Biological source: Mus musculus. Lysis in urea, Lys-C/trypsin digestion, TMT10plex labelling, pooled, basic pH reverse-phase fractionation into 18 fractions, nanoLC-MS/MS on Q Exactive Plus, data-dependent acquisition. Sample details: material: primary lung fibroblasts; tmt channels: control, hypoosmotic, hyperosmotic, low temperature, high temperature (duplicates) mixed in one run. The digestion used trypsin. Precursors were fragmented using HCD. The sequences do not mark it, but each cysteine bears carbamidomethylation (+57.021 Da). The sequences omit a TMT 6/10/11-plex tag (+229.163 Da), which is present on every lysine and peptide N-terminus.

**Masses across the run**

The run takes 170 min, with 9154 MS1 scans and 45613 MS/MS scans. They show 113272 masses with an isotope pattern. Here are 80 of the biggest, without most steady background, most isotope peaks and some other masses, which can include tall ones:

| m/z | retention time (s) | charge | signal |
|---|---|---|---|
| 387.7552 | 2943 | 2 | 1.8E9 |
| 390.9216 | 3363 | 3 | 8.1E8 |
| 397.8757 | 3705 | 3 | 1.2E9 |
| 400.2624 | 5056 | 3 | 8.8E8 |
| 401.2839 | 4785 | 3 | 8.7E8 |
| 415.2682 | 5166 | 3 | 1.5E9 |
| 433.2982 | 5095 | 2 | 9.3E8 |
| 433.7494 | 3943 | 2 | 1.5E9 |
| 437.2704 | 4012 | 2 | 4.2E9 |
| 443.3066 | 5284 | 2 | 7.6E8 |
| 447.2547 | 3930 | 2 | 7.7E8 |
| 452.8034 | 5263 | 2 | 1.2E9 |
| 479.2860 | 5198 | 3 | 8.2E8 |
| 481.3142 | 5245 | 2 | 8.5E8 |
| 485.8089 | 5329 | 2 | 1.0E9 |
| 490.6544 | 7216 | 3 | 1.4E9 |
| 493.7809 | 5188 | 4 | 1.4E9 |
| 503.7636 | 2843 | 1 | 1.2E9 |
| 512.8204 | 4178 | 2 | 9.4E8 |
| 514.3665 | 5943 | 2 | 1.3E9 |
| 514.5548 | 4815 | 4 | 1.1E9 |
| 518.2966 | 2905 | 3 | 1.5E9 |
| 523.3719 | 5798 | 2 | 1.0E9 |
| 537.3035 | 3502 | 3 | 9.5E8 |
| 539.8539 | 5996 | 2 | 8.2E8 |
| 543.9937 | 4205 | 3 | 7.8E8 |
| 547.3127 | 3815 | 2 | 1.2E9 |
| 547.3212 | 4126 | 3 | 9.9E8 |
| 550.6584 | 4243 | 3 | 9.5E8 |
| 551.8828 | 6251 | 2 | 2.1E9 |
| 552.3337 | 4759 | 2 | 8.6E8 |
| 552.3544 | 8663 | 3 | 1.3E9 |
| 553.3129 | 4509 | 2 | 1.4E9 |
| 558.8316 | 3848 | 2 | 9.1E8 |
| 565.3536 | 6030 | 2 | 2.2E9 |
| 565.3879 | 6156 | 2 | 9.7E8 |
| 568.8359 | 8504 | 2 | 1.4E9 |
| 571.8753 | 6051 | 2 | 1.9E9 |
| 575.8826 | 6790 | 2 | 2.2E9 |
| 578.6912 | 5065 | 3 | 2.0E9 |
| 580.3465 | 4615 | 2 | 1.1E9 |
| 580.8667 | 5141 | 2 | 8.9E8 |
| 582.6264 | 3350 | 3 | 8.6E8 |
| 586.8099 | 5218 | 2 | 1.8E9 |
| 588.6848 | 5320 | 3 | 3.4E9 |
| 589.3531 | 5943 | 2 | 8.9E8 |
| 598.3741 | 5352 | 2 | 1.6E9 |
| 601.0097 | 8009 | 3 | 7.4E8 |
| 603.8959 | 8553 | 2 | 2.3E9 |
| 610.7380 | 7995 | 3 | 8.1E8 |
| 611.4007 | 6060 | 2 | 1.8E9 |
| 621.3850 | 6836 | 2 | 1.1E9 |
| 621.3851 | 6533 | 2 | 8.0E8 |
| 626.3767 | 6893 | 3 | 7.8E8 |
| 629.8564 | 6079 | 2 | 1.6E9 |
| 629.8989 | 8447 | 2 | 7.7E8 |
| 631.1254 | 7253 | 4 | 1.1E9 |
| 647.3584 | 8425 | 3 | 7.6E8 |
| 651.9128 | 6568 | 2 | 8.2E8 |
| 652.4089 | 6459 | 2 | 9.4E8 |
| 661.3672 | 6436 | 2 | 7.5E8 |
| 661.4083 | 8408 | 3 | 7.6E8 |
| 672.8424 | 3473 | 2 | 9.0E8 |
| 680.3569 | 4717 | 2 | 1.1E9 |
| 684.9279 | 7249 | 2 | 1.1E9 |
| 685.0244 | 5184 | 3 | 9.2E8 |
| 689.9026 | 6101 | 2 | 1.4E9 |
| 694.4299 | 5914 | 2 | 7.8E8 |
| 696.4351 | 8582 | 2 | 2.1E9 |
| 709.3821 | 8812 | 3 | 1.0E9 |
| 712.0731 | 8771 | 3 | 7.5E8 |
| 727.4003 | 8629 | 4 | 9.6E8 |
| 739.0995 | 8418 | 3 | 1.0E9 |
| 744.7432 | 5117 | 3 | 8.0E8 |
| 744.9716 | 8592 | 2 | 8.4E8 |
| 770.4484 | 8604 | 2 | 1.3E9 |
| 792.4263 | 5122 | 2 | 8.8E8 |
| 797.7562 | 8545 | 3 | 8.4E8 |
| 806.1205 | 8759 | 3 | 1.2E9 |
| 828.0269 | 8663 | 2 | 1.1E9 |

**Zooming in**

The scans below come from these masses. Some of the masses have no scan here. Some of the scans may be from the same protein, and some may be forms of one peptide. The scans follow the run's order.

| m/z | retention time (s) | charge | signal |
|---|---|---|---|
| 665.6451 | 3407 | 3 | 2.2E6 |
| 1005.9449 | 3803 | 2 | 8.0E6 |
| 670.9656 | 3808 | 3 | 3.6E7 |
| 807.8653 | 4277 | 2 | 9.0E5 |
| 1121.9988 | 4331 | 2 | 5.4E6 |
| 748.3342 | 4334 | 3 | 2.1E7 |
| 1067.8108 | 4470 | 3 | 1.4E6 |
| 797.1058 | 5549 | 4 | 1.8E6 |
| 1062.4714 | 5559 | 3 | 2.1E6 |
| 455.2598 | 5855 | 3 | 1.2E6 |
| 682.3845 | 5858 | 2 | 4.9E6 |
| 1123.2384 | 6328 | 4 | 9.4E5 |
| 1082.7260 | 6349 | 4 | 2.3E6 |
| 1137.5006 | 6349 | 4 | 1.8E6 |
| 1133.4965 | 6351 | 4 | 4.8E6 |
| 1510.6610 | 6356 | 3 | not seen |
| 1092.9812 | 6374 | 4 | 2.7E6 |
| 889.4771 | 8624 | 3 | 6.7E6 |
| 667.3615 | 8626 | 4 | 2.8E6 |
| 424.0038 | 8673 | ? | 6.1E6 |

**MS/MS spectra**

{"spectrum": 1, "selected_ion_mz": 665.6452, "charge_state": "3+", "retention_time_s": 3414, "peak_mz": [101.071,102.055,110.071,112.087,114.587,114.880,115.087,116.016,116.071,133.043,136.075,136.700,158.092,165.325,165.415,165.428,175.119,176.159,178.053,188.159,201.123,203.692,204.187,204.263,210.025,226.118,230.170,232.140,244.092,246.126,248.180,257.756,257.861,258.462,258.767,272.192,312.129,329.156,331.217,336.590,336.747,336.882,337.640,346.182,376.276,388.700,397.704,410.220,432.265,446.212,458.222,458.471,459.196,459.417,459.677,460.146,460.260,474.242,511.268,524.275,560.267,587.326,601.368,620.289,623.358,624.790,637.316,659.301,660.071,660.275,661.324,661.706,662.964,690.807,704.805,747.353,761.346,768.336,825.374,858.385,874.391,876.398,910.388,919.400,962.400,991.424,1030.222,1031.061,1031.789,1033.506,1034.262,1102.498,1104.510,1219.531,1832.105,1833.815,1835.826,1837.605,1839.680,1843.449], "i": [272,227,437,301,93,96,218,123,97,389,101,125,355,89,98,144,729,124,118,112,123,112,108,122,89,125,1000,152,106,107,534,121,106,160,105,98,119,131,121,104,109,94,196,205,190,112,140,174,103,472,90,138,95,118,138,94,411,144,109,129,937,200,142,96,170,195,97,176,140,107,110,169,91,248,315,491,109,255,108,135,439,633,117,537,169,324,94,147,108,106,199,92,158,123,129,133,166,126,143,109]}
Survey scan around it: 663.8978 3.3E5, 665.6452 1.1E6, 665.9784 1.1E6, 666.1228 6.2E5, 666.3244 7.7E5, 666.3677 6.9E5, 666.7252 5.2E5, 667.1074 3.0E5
Interpretation: TECRDIDECLQNGR (confident)
Annotated peaks:
230.170	tag ion
560.267	b7 2+
175.119	y1
876.398	y7
747.353	y6
446.212	b5 2+
874.391	b5-NH3
460.260	b2
133.043	immonium C(cam)
158.092	y1-NH3
991.424	y8
704.805	b9 2+
112.087	immonium R-NH3
101.071	immonium Q
768.336	y12 2+
102.055	immonium E
346.182	y3
587.326	y5
624.790	b8 2+
1104.510	y9
232.140	y2
474.242	y4
858.385	y7-H2O
329.156	y3-NH3
1219.531	y10
331.217	b1
388.700	b4 2+
761.346	b10 2+
825.374	b11 2+
432.265	a2
620.289	b3
1102.498	b7-NH3

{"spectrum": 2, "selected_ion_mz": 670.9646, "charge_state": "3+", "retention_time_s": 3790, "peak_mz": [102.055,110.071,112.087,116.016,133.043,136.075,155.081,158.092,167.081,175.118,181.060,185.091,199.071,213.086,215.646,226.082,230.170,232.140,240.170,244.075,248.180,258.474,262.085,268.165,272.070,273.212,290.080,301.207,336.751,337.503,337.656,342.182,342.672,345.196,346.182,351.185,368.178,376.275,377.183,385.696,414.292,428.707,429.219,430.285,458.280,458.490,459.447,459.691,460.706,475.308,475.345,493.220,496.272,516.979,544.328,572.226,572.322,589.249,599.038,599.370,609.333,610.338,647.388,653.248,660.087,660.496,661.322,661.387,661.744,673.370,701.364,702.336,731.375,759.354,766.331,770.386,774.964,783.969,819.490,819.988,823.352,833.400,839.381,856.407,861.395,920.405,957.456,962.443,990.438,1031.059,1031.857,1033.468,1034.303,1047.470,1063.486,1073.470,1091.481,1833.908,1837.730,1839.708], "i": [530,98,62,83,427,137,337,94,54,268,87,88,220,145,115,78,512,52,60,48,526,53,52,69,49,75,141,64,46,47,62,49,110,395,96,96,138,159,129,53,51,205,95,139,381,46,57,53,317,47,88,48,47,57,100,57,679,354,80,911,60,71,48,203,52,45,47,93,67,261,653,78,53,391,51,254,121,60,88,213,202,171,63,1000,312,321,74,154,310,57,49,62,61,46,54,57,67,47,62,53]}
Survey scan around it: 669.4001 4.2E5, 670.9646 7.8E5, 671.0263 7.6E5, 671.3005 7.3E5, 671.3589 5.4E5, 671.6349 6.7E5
Interpretation: DINECETPGICM[Oxidation]NGR (confident)
Annotated peaks:
856.407	y8-CH4SO
572.322	b3
701.364	b4
102.055	immonium E
230.170	tag ion
133.043	immonium C(cam)
345.196	b1
759.354	y7-CH4SO
458.280	b2
589.249	y5-CH4SO
920.405	y8
460.706	y8 2+
861.395	b5
990.438	b6
175.118	y1
673.370	a4
428.707	y8-CH4SO 2+
653.248	y5
823.352	y7
833.400	a5
962.443	a6
430.285	a2
544.328	a3
346.182	y3
429.219	y4-CH4SO
158.092	y1-NH3
702.336	y6-CH4SO
957.456	y9-CH4SO
268.165	PGI internal
1091.481	b7
112.087	immonium R-NH3
1073.470	b7-H2O
1063.486	a7
232.140	y2
766.331	y6
493.220	y4

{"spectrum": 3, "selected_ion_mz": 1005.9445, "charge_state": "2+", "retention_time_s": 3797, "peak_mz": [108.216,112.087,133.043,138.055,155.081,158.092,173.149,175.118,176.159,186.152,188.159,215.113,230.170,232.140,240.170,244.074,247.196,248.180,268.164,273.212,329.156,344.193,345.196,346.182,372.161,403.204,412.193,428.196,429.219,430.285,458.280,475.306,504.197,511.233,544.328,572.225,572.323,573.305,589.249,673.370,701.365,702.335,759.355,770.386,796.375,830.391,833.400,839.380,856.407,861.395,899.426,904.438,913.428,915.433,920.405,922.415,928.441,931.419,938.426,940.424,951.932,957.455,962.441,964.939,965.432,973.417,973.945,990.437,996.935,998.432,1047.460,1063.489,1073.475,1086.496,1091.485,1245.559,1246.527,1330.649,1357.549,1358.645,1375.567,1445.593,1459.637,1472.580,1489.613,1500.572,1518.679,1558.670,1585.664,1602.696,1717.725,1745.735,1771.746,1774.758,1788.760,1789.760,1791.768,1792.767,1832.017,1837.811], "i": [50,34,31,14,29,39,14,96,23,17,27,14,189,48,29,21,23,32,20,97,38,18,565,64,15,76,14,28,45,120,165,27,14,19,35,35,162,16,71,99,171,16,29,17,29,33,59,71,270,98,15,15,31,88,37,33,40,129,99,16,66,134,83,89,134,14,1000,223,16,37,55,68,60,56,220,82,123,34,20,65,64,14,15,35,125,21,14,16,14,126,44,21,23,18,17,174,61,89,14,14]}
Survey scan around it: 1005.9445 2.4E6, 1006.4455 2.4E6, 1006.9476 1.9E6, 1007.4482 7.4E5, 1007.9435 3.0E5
Same neutral mass as scan 2, at another charge and at about the same time. Shared peaks include scan 2's b4, b5, b6, b7, y1, y2, y3 and y8.
Interpretation: DINECETPGICM[Oxidation]NGR (confident)
Annotated peaks:
973.945	prec-CH4SO 2+
345.196	b1
856.407	y8-CH4SO
990.437	b6
1091.485	b7
230.170	tag ion
701.365	b4
458.280	b2
572.323	b3
957.455	y9-CH4SO
1602.696	y14-CH4SO
1489.613	y13-CH4SO
1246.527	y11-CH4SO
430.285	a2
673.370	a4
861.395	b5
175.118	y1
962.441	a6
1245.559	b9
589.249	y5-CH4SO
1063.489	a7
1358.645	b10
1375.567	y12-CH4SO
346.182	y3
1073.475	b7-H2O
833.400	a5
1086.496	y10-CH4SO
232.140	y2
429.219	y4-CH4SO
158.092	y1-NH3
329.156	y3-NH3
920.405	y8
544.328	a3
1330.649	a10
112.087	immonium R-NH3
133.043	immonium C(cam)
759.355	y7-CH4SO
428.196	PGIC internal
268.164	PGI internal
511.233	y9 2+
702.335	y6-CH4SO
996.935	prec-H2O 2+
215.113	y2-NH3
1518.679	b11
973.417	b6-NH3

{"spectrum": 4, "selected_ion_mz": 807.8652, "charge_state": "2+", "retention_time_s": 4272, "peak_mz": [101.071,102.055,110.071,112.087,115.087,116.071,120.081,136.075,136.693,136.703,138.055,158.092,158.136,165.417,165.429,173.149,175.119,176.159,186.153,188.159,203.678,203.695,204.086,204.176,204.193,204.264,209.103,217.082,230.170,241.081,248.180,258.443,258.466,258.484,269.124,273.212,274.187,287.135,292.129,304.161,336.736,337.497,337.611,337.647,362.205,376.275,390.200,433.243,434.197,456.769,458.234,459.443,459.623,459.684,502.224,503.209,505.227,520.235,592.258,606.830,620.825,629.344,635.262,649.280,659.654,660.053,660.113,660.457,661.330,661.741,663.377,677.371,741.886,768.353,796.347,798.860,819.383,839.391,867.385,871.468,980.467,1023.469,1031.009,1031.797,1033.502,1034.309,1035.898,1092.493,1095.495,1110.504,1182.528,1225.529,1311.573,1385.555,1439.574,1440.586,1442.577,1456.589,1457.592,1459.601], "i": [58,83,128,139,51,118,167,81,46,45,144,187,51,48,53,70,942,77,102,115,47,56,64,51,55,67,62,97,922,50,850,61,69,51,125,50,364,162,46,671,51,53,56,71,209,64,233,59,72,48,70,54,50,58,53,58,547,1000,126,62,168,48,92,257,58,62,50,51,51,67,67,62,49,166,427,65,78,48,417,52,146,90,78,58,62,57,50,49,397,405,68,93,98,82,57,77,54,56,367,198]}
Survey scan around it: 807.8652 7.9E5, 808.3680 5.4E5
Interpretation: CDSGFALDSEER (confident)
Annotated peaks:
520.235	y4
175.119	y1
230.170	tag ion
304.161	y2
505.227	b2
796.347	b5
867.385	b6
1110.504	y10
1095.495	b8
649.280	b4
390.200	b1
362.205	a1
158.092	y1-NH3
120.081	immonium F
768.353	a5
287.135	y2-NH3
980.467	b7
112.087	immonium R-NH3
592.258	b3
1311.573	b10
217.082	SE internal
1225.529	y11
635.262	y5
1023.469	y9
102.055	immonium E
819.383	y7
1182.528	b9
798.860	prec-H2O 2+
503.209	y4-NH3
502.224	y4-H2O
1092.493	y10-H2O
839.391	a6
292.129	SGF internal

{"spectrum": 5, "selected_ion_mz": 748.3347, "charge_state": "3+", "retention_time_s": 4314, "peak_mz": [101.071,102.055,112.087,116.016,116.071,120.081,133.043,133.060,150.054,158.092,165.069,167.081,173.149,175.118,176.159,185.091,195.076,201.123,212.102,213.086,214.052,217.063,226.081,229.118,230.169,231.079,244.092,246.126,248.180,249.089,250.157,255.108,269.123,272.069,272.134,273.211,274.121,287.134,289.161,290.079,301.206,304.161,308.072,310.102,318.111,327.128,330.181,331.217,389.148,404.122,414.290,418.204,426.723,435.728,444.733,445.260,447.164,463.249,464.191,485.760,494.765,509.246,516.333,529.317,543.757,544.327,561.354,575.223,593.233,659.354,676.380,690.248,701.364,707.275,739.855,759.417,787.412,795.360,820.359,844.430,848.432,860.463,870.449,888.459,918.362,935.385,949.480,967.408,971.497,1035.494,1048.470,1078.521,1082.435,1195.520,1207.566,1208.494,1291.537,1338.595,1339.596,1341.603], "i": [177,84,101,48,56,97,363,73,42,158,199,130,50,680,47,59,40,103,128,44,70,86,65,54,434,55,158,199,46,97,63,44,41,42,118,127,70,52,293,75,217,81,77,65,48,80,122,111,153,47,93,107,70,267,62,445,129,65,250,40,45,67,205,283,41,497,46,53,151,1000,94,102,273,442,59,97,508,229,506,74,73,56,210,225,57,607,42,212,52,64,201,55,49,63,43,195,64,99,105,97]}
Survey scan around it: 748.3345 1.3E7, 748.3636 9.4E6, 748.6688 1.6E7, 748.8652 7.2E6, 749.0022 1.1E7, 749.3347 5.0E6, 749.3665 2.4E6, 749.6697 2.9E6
Interpretation: TNVDQTM[Oxidation]CLDINECER (confident)
Annotated peaks:
659.354	b4
175.118	y1
935.385	y7
787.412	b5
820.359	y6
544.327	b3
445.260	b2
707.275	y5
230.169	tag ion
133.043	immonium C(cam)
464.191	y3
888.459	b6
870.449	b6-H2O
516.333	a3
1048.470	y8
246.126	CL-CO internal
1208.494	y9
101.071	immonium Q
158.092	y1-NH3
244.092	DQ internal
389.148	CLD internal
593.233	y4
447.164	y3-NH3
331.217	b1
201.123	LD-CO internal
690.248	y5-NH3
112.087	immonium R-NH3
249.089	TM[Oxidation] internal
759.417	a5
102.055	immonium E
304.161	y2
308.072	M[Oxidation]C internal
290.079	EC internal
274.121	CL internal
1291.537	y10-CH4SO
1035.494	b7
1195.520	b8
918.362	y7-NH3
860.463	a6
231.079	TM[Oxidation]-H2O internal
229.118	LD internal
575.223	y4-H2O
287.134	y2-NH3
971.497	b7-CH4SO
404.122	NEC internal
272.069	EC-H2O internal
Probable second peptide in the scan: ALDGDFTEENR/2 at m/z 748.36, with y2 289.161, b2 414.290, y3 418.204, b3 529.317, b5 701.364, y6 795.360, b6 848.432, b7 949.480, y8 967.408, b8 1078.521, y9 1082.435, b9 1207.566

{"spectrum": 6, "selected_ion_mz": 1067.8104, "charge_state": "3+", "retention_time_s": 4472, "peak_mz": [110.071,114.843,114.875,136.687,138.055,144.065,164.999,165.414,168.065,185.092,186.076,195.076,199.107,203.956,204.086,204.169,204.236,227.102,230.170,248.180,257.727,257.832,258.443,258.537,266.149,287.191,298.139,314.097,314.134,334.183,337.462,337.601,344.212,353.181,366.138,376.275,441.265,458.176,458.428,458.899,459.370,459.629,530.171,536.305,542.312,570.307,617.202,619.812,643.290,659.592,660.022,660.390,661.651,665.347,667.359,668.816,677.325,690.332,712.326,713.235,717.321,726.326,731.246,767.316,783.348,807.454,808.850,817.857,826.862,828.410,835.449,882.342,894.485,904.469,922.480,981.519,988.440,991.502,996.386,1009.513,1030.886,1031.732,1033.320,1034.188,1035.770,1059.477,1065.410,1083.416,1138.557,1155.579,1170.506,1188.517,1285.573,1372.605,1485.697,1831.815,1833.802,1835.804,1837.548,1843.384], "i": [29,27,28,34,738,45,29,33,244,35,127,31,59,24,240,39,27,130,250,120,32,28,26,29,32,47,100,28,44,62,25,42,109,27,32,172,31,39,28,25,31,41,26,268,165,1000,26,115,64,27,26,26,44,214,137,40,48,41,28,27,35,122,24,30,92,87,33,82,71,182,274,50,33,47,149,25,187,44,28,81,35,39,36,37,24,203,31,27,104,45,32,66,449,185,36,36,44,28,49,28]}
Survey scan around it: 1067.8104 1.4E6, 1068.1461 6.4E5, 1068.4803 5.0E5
Interpretation: GGPEPPASSEM[Oxidation]DDNSLSPEACYECK (fairly confident)
Annotated peaks:
570.307	b4
835.449	b7
536.305	y2
230.170	tag ion
665.347	y3
1059.477	y6
988.440	y5
1372.605	y9
828.410	y4
376.275	y1
542.312	a4
922.480	b8
667.359	b5
227.102	PE internal
344.212	b2
1138.557	b10
298.139	PEA internal
807.454	a7
1009.513	b9
1188.517	y7
643.290	y8 2+
199.107	PE-CO internal
287.191	b1
904.469	b8-H2O
991.502	b9-H2O
314.134	SPE internal
1485.697	y10
185.092	SP internal
894.485	a8
266.149	PPA internal
1170.506	y7-H2O
441.265	b3
353.181	PPAS internal
981.519	a9

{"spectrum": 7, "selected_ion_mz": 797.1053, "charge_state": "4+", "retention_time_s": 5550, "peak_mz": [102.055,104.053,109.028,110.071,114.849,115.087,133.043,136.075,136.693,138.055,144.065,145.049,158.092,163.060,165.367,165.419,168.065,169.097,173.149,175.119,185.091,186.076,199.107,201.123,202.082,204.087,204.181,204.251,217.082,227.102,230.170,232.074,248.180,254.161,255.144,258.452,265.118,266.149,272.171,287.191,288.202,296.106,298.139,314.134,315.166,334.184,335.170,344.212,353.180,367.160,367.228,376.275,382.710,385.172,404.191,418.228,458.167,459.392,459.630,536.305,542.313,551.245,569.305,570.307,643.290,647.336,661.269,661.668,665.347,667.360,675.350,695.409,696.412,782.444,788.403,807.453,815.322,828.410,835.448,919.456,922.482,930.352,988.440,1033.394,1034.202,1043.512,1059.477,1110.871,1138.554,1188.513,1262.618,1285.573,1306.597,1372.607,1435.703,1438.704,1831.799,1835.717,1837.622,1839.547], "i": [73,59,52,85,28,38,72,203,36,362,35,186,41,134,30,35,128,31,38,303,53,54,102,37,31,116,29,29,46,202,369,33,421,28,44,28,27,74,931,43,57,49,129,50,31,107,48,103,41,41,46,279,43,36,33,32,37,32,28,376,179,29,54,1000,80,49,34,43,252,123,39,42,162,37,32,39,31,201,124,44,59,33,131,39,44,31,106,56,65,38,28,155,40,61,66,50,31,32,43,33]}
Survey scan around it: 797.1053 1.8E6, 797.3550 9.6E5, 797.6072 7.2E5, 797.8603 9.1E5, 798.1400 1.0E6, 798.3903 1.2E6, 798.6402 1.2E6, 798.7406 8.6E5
Relative to scan 6, this peptide measures about 16.02 Da lighter. Shared peaks include that scan's y2, y3, y4, y5, y6, y7, y8 2+ and y9.
Interpretation: GGPEPPASSEMDDNSLSPEACYECK (confident)
Annotated peaks:
570.307	b4
536.305	y2
230.170	tag ion
376.275	y1
665.347	y3
136.075	immonium Y
828.410	y4
542.313	a4
1285.573	y8
988.440	y5
298.139	PEA internal
835.448	b7
667.360	b5
1059.477	y6
344.212	b2
643.290	y8 2+
266.149	PPA internal
102.055	immonium E
133.043	immonium C(cam)
1138.554	b10
1372.607	y9
104.053	immonium M
922.482	b8
314.134	SPE internal
647.336	y3-H2O
287.191	b1
353.180	PPAS internal
807.453	a7
1188.513	y7
458.167	PEAC internal
385.172	SPEA internal
315.166	NSL internal

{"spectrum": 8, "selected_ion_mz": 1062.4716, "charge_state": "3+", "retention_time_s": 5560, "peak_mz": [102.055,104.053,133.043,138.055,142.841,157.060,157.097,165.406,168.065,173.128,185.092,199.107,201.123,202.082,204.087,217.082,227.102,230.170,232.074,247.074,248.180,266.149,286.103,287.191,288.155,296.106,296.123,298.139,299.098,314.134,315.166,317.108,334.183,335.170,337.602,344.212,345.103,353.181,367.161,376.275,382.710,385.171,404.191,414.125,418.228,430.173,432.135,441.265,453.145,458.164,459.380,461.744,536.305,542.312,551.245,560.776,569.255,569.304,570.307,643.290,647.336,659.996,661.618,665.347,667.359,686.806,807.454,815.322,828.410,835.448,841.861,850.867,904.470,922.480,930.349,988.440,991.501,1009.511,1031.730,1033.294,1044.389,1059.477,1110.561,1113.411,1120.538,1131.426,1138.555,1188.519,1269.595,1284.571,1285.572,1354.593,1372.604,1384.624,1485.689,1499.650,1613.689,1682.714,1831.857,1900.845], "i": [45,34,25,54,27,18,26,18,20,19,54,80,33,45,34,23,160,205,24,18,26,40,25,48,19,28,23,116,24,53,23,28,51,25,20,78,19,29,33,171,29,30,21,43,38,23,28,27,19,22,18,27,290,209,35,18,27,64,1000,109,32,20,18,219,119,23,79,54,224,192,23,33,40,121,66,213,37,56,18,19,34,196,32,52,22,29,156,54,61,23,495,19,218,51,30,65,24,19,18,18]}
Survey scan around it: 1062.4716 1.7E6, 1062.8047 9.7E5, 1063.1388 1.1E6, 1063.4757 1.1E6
The same neutral mass as scan 7, in a different charge state and at about the same time. Recurring here: that scan's y3, y4, y5, y6, y7, y8, y8 2+ and y9.
Interpretation: GGPEPPASSEMDDNSLSPEACYECK (confident)
Annotated peaks:
570.307	b4
1285.572	y8
536.305	y2
828.410	y4
665.347	y3
1372.604	y9
988.440	y5
542.312	a4
230.170	tag ion
1059.477	y6
835.448	b7
376.275	y1
227.102	PE internal
1138.555	b10
922.480	b8
667.359	b5
298.139	PEA internal
643.290	y8 2+
199.107	PE-CO internal
807.454	a7
344.212	b2
1499.650	b13
1269.595	b11
1009.511	b9
1188.519	y7
185.092	SP internal
314.134	SPE internal
1384.624	b12
287.191	b1
102.055	immonium E
202.082	NS internal
904.470	b8-H2O
266.149	PPA internal
991.501	b9-H2O
104.053	immonium M
201.123	SL internal
647.336	y3-H2O
1110.561	a10
1485.689	y10
385.171	SPEA internal
353.181	PPAS internal
317.108	DNS internal
432.135	DDNS internal
441.265	b3
569.255	PPASSE internal
157.097	SP-CO internal
133.043	immonium C(cam)
299.098	DNS-H2O internal
232.074	AC internal
1613.689	b14
296.123	SPE-H2O internal
686.806	y9 2+
217.082	SE internal
315.166	NSL internal
1120.538	b10-H2O
288.155	SLS internal
1682.714	b15-H2O
173.128	SL-CO internal
453.145	CYE internal
345.103	DDN internal
1354.593	y9-H2O
247.074	MD internal
1900.845	b17

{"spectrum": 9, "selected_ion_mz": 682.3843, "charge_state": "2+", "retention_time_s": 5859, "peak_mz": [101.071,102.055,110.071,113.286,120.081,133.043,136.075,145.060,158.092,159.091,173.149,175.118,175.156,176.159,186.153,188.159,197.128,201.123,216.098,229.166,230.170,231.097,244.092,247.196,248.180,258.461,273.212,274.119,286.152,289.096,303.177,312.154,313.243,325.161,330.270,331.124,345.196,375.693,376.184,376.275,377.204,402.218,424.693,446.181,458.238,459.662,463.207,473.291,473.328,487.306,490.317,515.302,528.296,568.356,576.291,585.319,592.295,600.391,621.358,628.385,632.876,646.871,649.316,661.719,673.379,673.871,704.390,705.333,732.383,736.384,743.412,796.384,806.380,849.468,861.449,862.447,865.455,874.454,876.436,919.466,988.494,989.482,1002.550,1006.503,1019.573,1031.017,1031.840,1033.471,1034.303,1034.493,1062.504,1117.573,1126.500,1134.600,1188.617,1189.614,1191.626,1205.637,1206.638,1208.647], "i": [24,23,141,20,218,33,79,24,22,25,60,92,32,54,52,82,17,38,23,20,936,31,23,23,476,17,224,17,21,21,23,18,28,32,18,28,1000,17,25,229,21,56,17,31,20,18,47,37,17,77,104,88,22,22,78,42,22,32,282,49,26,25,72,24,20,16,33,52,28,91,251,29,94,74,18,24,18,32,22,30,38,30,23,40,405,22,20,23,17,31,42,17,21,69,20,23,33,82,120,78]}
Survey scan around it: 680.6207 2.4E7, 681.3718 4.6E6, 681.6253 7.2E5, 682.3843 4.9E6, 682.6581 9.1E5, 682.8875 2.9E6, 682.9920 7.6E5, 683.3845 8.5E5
Interpretation: N[Deamidated]GLLDMNK (confident)
Annotated peaks:
345.196	b1
230.170	tag ion
1019.573	y7
621.358	y3
743.412	b5
376.275	y1
490.317	y2
736.384	y4
515.302	b3
487.306	a3
849.468	y5
402.218	b2
628.385	b4
988.494	b7
473.291	y2-NH3
600.391	a4
874.454	b6
1002.550	y7-NH3
673.379	prec-H2O 2+
673.871	prec-NH3 2+

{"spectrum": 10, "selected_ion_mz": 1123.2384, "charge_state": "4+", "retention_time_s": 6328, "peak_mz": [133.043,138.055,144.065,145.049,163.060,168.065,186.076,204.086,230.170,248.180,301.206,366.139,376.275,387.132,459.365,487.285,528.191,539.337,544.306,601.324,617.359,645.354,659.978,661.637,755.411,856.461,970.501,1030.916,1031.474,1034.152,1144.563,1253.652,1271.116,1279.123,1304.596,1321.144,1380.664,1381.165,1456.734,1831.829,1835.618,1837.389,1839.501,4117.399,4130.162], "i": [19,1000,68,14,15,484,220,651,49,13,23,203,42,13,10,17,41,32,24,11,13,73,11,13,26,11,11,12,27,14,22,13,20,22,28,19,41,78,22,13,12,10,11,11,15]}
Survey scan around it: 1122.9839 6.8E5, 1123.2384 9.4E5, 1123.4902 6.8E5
Interpretation: AWGTPCELCPSVNTSEYK, glycosylated (about 1931 Da of glycan, composition uncertain), taking the precursor as the M+2 isotope peak (fairly confident)
Annotated peaks:
138.055	HexNAc fragment oxonium
204.086	HexNAc oxonium
168.065	HexNAc-2H2O oxonium
186.076	HexNAc-H2O oxonium
366.139	HexHexNAc oxonium
1381.165	Y1 2+ 13C
645.354	b4
144.065	HexNAc fragment oxonium
230.170	tag ion
376.275	y1
1380.664	Y1 2+
528.191	Hex2HexNAc oxonium
539.337	y2
1304.596	b9
1031.474	b7
755.411	y4
544.306	b3
301.206	b1
1144.563	b8
1279.123	Y0 2+
133.043	immonium C(cam)
487.285	b2
387.132	PCE internal
617.359	a4
1253.652	y9
970.501	y6
856.461	y5

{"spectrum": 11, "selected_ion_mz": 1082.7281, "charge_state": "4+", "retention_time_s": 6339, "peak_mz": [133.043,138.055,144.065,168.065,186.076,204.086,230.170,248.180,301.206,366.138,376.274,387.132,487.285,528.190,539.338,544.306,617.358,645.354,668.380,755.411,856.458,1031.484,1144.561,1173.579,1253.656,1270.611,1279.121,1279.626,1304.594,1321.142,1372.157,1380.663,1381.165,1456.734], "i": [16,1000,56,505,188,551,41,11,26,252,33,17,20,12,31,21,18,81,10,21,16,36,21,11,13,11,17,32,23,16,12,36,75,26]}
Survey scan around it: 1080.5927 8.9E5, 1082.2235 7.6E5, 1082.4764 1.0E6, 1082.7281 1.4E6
Interpretation: AWGTPCELCPSVNTSEYK carrying about 1769 Da of N-glycan of unsettled composition, taking the precursor as the M+2 isotope peak (fairly confident)
Annotated peaks:
138.055	HexNAc fragment oxonium
204.086	HexNAc oxonium
168.065	HexNAc-2H2O oxonium
366.138	HexHexNAc oxonium
186.076	HexNAc-H2O oxonium
645.354	b4
1381.165	Y1 2+ 13C
144.065	HexNAc fragment oxonium
230.170	tag ion
1031.484	b7
1380.663	Y1 2+
376.274	y1
1279.626	Y0 2+ 13C
539.338	y2
301.206	b1
1304.594	b9
544.306	b3
1144.561	b8
755.411	y4
487.285	b2
617.358	a4
387.132	PCE internal
1279.121	Y0 2+
133.043	immonium C(cam)
856.458	y5
1253.656	y9
528.190	Hex2HexNAc oxonium
668.380	y3

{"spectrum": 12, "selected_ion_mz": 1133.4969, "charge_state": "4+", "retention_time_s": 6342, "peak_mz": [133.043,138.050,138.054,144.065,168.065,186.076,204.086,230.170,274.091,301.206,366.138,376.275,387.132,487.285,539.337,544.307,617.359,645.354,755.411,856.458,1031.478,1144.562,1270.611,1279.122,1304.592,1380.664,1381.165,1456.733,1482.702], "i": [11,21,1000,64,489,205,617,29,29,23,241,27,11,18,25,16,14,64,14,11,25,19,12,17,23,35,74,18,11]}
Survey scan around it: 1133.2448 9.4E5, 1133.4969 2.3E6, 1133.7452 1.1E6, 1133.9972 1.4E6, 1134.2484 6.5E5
Interpretation: AWGTPCELCPSVNTSEYK carrying about 1972 Da of N-glycan of unsettled composition, taking the precursor as the M+2 isotope peak (fairly confident)
Annotated peaks:
138.054	HexNAc fragment oxonium
204.086	HexNAc oxonium
168.065	HexNAc-2H2O oxonium
366.138	HexHexNAc oxonium
186.076	HexNAc-H2O oxonium
1381.165	Y1 2+ 13C
645.354	b4
144.065	HexNAc fragment oxonium
1380.664	Y1 2+
230.170	tag ion
376.275	y1
539.337	y2
1031.478	b7
301.206	b1
1304.592	b9
1144.562	b8
487.285	b2
1279.122	Y0 2+
544.307	b3
755.411	y4
617.359	a4
387.132	PCE internal
856.458	y5
133.043	immonium C(cam)

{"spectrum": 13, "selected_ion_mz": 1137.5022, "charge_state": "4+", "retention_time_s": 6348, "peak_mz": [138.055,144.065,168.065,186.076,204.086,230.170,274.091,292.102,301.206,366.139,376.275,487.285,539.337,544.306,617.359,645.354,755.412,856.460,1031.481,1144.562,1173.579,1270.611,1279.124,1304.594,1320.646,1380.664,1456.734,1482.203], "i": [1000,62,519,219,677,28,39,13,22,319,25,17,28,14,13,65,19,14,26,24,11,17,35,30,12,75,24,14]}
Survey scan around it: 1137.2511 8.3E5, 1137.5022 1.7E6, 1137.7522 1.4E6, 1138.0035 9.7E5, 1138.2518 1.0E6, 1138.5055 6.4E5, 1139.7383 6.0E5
Interpretation: AWGTPCELCPSVNTSEYK plus an N-glycan near 1988 Da; its composition is open, taking the precursor as the M+2 isotope peak (fairly confident)
Annotated peaks:
138.055	HexNAc fragment oxonium
204.086	HexNAc oxonium
168.065	HexNAc-2H2O oxonium
366.139	HexHexNAc oxonium
186.076	HexNAc-H2O oxonium
1380.664	Y1 2+
645.354	b4
144.065	HexNAc fragment oxonium
1279.124	Y0 2+
1304.594	b9
230.170	tag ion
539.337	y2
1031.481	b7
376.275	y1
1144.562	b8
301.206	b1
755.412	y4
487.285	b2
856.460	y5
544.306	b3
1482.203	Y2 2+
617.359	a4

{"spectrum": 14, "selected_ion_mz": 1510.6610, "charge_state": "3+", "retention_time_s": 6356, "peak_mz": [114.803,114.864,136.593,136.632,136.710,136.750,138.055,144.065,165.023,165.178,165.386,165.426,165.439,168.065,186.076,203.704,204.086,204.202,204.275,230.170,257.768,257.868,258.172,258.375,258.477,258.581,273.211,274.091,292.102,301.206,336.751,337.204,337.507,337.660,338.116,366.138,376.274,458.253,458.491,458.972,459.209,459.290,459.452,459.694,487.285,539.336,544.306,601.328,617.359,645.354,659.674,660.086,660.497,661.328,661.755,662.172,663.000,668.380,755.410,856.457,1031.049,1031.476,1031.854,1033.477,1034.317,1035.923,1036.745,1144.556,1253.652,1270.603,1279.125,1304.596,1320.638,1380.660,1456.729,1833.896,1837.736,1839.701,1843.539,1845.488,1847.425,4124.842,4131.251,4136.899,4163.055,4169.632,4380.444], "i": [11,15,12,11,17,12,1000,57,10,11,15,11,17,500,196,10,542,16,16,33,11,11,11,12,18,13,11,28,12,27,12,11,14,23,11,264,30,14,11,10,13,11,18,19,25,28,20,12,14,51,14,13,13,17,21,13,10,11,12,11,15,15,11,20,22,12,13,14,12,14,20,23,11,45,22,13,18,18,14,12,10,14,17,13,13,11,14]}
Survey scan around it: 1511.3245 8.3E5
Interpretation: AWGTPCELCPSVNTSEYK, glycosylated (about 1972 Da of glycan, composition uncertain), taking the precursor as the M+1 isotope peak (fairly confident)
Annotated peaks:
138.055	HexNAc fragment oxonium
204.086	HexNAc oxonium
168.065	HexNAc-2H2O oxonium
366.138	HexHexNAc oxonium
186.076	HexNAc-H2O oxonium
144.065	HexNAc fragment oxonium
645.354	b4
1380.660	Y1 2+
230.170	tag ion
376.274	y1
539.336	y2
301.206	b1
487.285	b2
1304.596	b9
1279.125	Y0 2+
544.306	b3
1031.476	b7
1144.556	b8
617.359	a4
1253.652	y9
755.410	y4
459.290	a2
856.457	y5
668.380	y3
273.211	a1

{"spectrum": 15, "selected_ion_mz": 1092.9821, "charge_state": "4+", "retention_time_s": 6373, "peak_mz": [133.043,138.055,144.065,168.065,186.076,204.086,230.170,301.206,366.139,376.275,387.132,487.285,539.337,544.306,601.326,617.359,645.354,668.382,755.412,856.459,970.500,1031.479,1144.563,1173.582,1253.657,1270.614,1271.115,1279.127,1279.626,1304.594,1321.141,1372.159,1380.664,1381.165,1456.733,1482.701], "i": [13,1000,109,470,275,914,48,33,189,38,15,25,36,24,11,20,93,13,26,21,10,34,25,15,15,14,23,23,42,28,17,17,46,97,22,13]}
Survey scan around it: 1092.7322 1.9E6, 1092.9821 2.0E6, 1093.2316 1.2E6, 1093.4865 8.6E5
Interpretation: AWGTPCELCPSVNTSEYK, glycosylated (about 1810 Da of glycan, composition uncertain), taking the precursor as the M+2 isotope peak (fairly confident)
Annotated peaks:
138.055	HexNAc fragment oxonium
204.086	HexNAc oxonium
168.065	HexNAc-2H2O oxonium
186.076	HexNAc-H2O oxonium
366.139	HexHexNAc oxonium
144.065	HexNAc fragment oxonium
1381.165	Y1 2+ 13C
645.354	b4
230.170	tag ion
1380.664	Y1 2+
1279.626	Y0 2+ 13C
376.275	y1
539.337	y2
1031.479	b7
301.206	b1
1304.594	b9
755.412	y4
1144.563	b8
487.285	b2
544.306	b3
1279.127	Y0 2+
856.459	y5
617.359	a4
387.132	PCE internal
1253.657	y9
668.382	y3
133.043	immonium C(cam)
970.500	y6

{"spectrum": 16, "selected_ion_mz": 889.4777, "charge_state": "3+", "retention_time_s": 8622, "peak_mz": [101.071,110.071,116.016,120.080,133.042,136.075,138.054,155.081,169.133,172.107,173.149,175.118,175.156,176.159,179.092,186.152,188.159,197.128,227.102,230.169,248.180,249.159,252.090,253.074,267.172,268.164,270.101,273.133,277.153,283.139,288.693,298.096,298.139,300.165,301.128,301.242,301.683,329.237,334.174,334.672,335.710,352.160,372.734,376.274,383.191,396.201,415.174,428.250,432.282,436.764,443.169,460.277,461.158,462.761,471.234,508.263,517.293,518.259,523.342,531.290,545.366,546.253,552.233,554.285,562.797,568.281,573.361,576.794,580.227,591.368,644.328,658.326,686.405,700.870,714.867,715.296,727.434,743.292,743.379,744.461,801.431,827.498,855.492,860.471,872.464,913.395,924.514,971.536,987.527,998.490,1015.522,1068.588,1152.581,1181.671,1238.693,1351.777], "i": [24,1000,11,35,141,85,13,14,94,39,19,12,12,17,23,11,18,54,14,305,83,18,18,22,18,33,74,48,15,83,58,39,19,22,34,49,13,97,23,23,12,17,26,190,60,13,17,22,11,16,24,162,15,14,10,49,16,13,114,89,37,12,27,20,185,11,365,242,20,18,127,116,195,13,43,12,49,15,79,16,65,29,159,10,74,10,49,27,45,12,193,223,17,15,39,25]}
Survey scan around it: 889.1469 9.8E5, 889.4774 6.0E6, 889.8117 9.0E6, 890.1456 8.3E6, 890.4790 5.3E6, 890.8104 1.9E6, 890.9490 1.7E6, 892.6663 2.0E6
Interpretation: VMLPGQCHYLGLPVADYFK (confident)
Annotated peaks:
110.071	immonium H
573.361	b3
230.169	tag ion
576.794	b8 2+
1068.588	y7
686.405	y3
1015.522	b7
376.274	y1
460.277	b2
855.492	b6
133.042	immonium C(cam)
658.326	b9 2+
523.342	y2
329.237	b1
169.133	PV-CO internal
136.075	immonium Y
283.139	PGQ internal
743.379	b11 2+
872.464	y5
270.101	CH-CO internal
801.431	y4
383.191	PVAD internal
197.128	PV internal
727.434	b5
301.242	a1
273.133	HY-CO internal
987.527	a7
714.867	b10 2+
1238.693	y9
298.096	CH internal
545.366	a3
120.080	immonium F
301.128	HY internal
268.164	LPG internal
827.498	a6
971.536	y6
1351.777	y10
443.169	PGQC internal
101.071	immonium Q
334.174	YLG internal
580.227	PGQCH internal
249.159	YL-CO internal
1152.581	b8
1181.671	y8
277.153	YL internal
461.158	CHY internal
743.292	PGQCHY internal
155.081	PG internal
546.253	PVADY internal
998.490	b7-NH3
568.281	b8-NH3 2+
432.282	a2
471.234	HYLG internal

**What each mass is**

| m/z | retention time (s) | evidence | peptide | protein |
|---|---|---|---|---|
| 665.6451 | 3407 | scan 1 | TECRDIDECLQNGR | Fbn1 |
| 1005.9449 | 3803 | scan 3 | DINECETPGICM[Oxidation]NGR | Fbn1 |
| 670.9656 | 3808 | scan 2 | DINECETPGICM[Oxidation]NGR | Fbn1 |
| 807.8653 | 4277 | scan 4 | CDSGFALDSEER | Fbn1 |
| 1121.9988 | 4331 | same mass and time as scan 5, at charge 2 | TNVDQTM[Oxidation]CLDINECER | Fbn1 |
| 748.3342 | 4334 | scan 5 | TNVDQTM[Oxidation]CLDINECER | Fbn1 |
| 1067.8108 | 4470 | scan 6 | GGPEPPASSEM[Oxidation]DDNSLSPEACYECK | Fbn1 |
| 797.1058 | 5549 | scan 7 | GGPEPPASSEMDDNSLSPEACYECK | Fbn1 |
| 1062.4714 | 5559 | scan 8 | GGPEPPASSEMDDNSLSPEACYECK | Fbn1 |
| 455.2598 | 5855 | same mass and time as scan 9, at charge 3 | N[Deamidated]GLLDMNK | Eri3 |
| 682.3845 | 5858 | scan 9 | N[Deamidated]GLLDMNK | Eri3 |
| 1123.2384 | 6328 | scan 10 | AWGTPCELCPSVNTSEYK, glycosylated (about 1931 Da of glycan, composition uncertain), taking the precursor as the M+2 isotope peak | Fbn1 |
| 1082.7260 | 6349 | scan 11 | AWGTPCELCPSVNTSEYK with an N-glycan of about 1769 Da, composition not settled, taking the precursor as the M+2 isotope peak | Fbn1 |
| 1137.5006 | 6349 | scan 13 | AWGTPCELCPSVNTSEYK carrying about 1988 Da of N-glycan of unsettled composition, taking the precursor as the M+2 isotope peak | Fbn1 |
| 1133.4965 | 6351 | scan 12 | AWGTPCELCPSVNTSEYK carrying about 1972 Da of N-glycan of unsettled composition, taking the precursor as the M+2 isotope peak | Fbn1 |
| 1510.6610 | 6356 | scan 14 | AWGTPCELCPSVNTSEYK carrying about 1972 Da of N-glycan of unsettled composition, taking the precursor as the M+1 isotope peak | Fbn1 |
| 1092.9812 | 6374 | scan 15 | AWGTPCELCPSVNTSEYK carrying about 1810 Da of N-glycan of unsettled composition, taking the precursor as the M+2 isotope peak | Fbn1 |
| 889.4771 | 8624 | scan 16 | VMLPGQCHYLGLPVADYFK | Eri3 |
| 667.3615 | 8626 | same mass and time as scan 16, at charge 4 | VMLPGQCHYLGLPVADYFK | Eri3 |
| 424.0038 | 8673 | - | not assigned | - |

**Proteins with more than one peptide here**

- Scans 1, 2, 3, 4, 5, 6, 7, 8, 10, 11, 12, 13, 14 and 15: 6 peptides of Fibrillin-1 (Fbn1, Q61554). These scans cover residues 528-541, 615-629, 1057-1068, 1571-1588, 1884-1899 and 2697-2721 of its 2873 residues.
- Scans 9 and 16: 2 peptides of ERI1 exoribonuclease 3 (Eri3, Q8C460). These scans cover residues 252-270 and 289-296 of its 337 residues.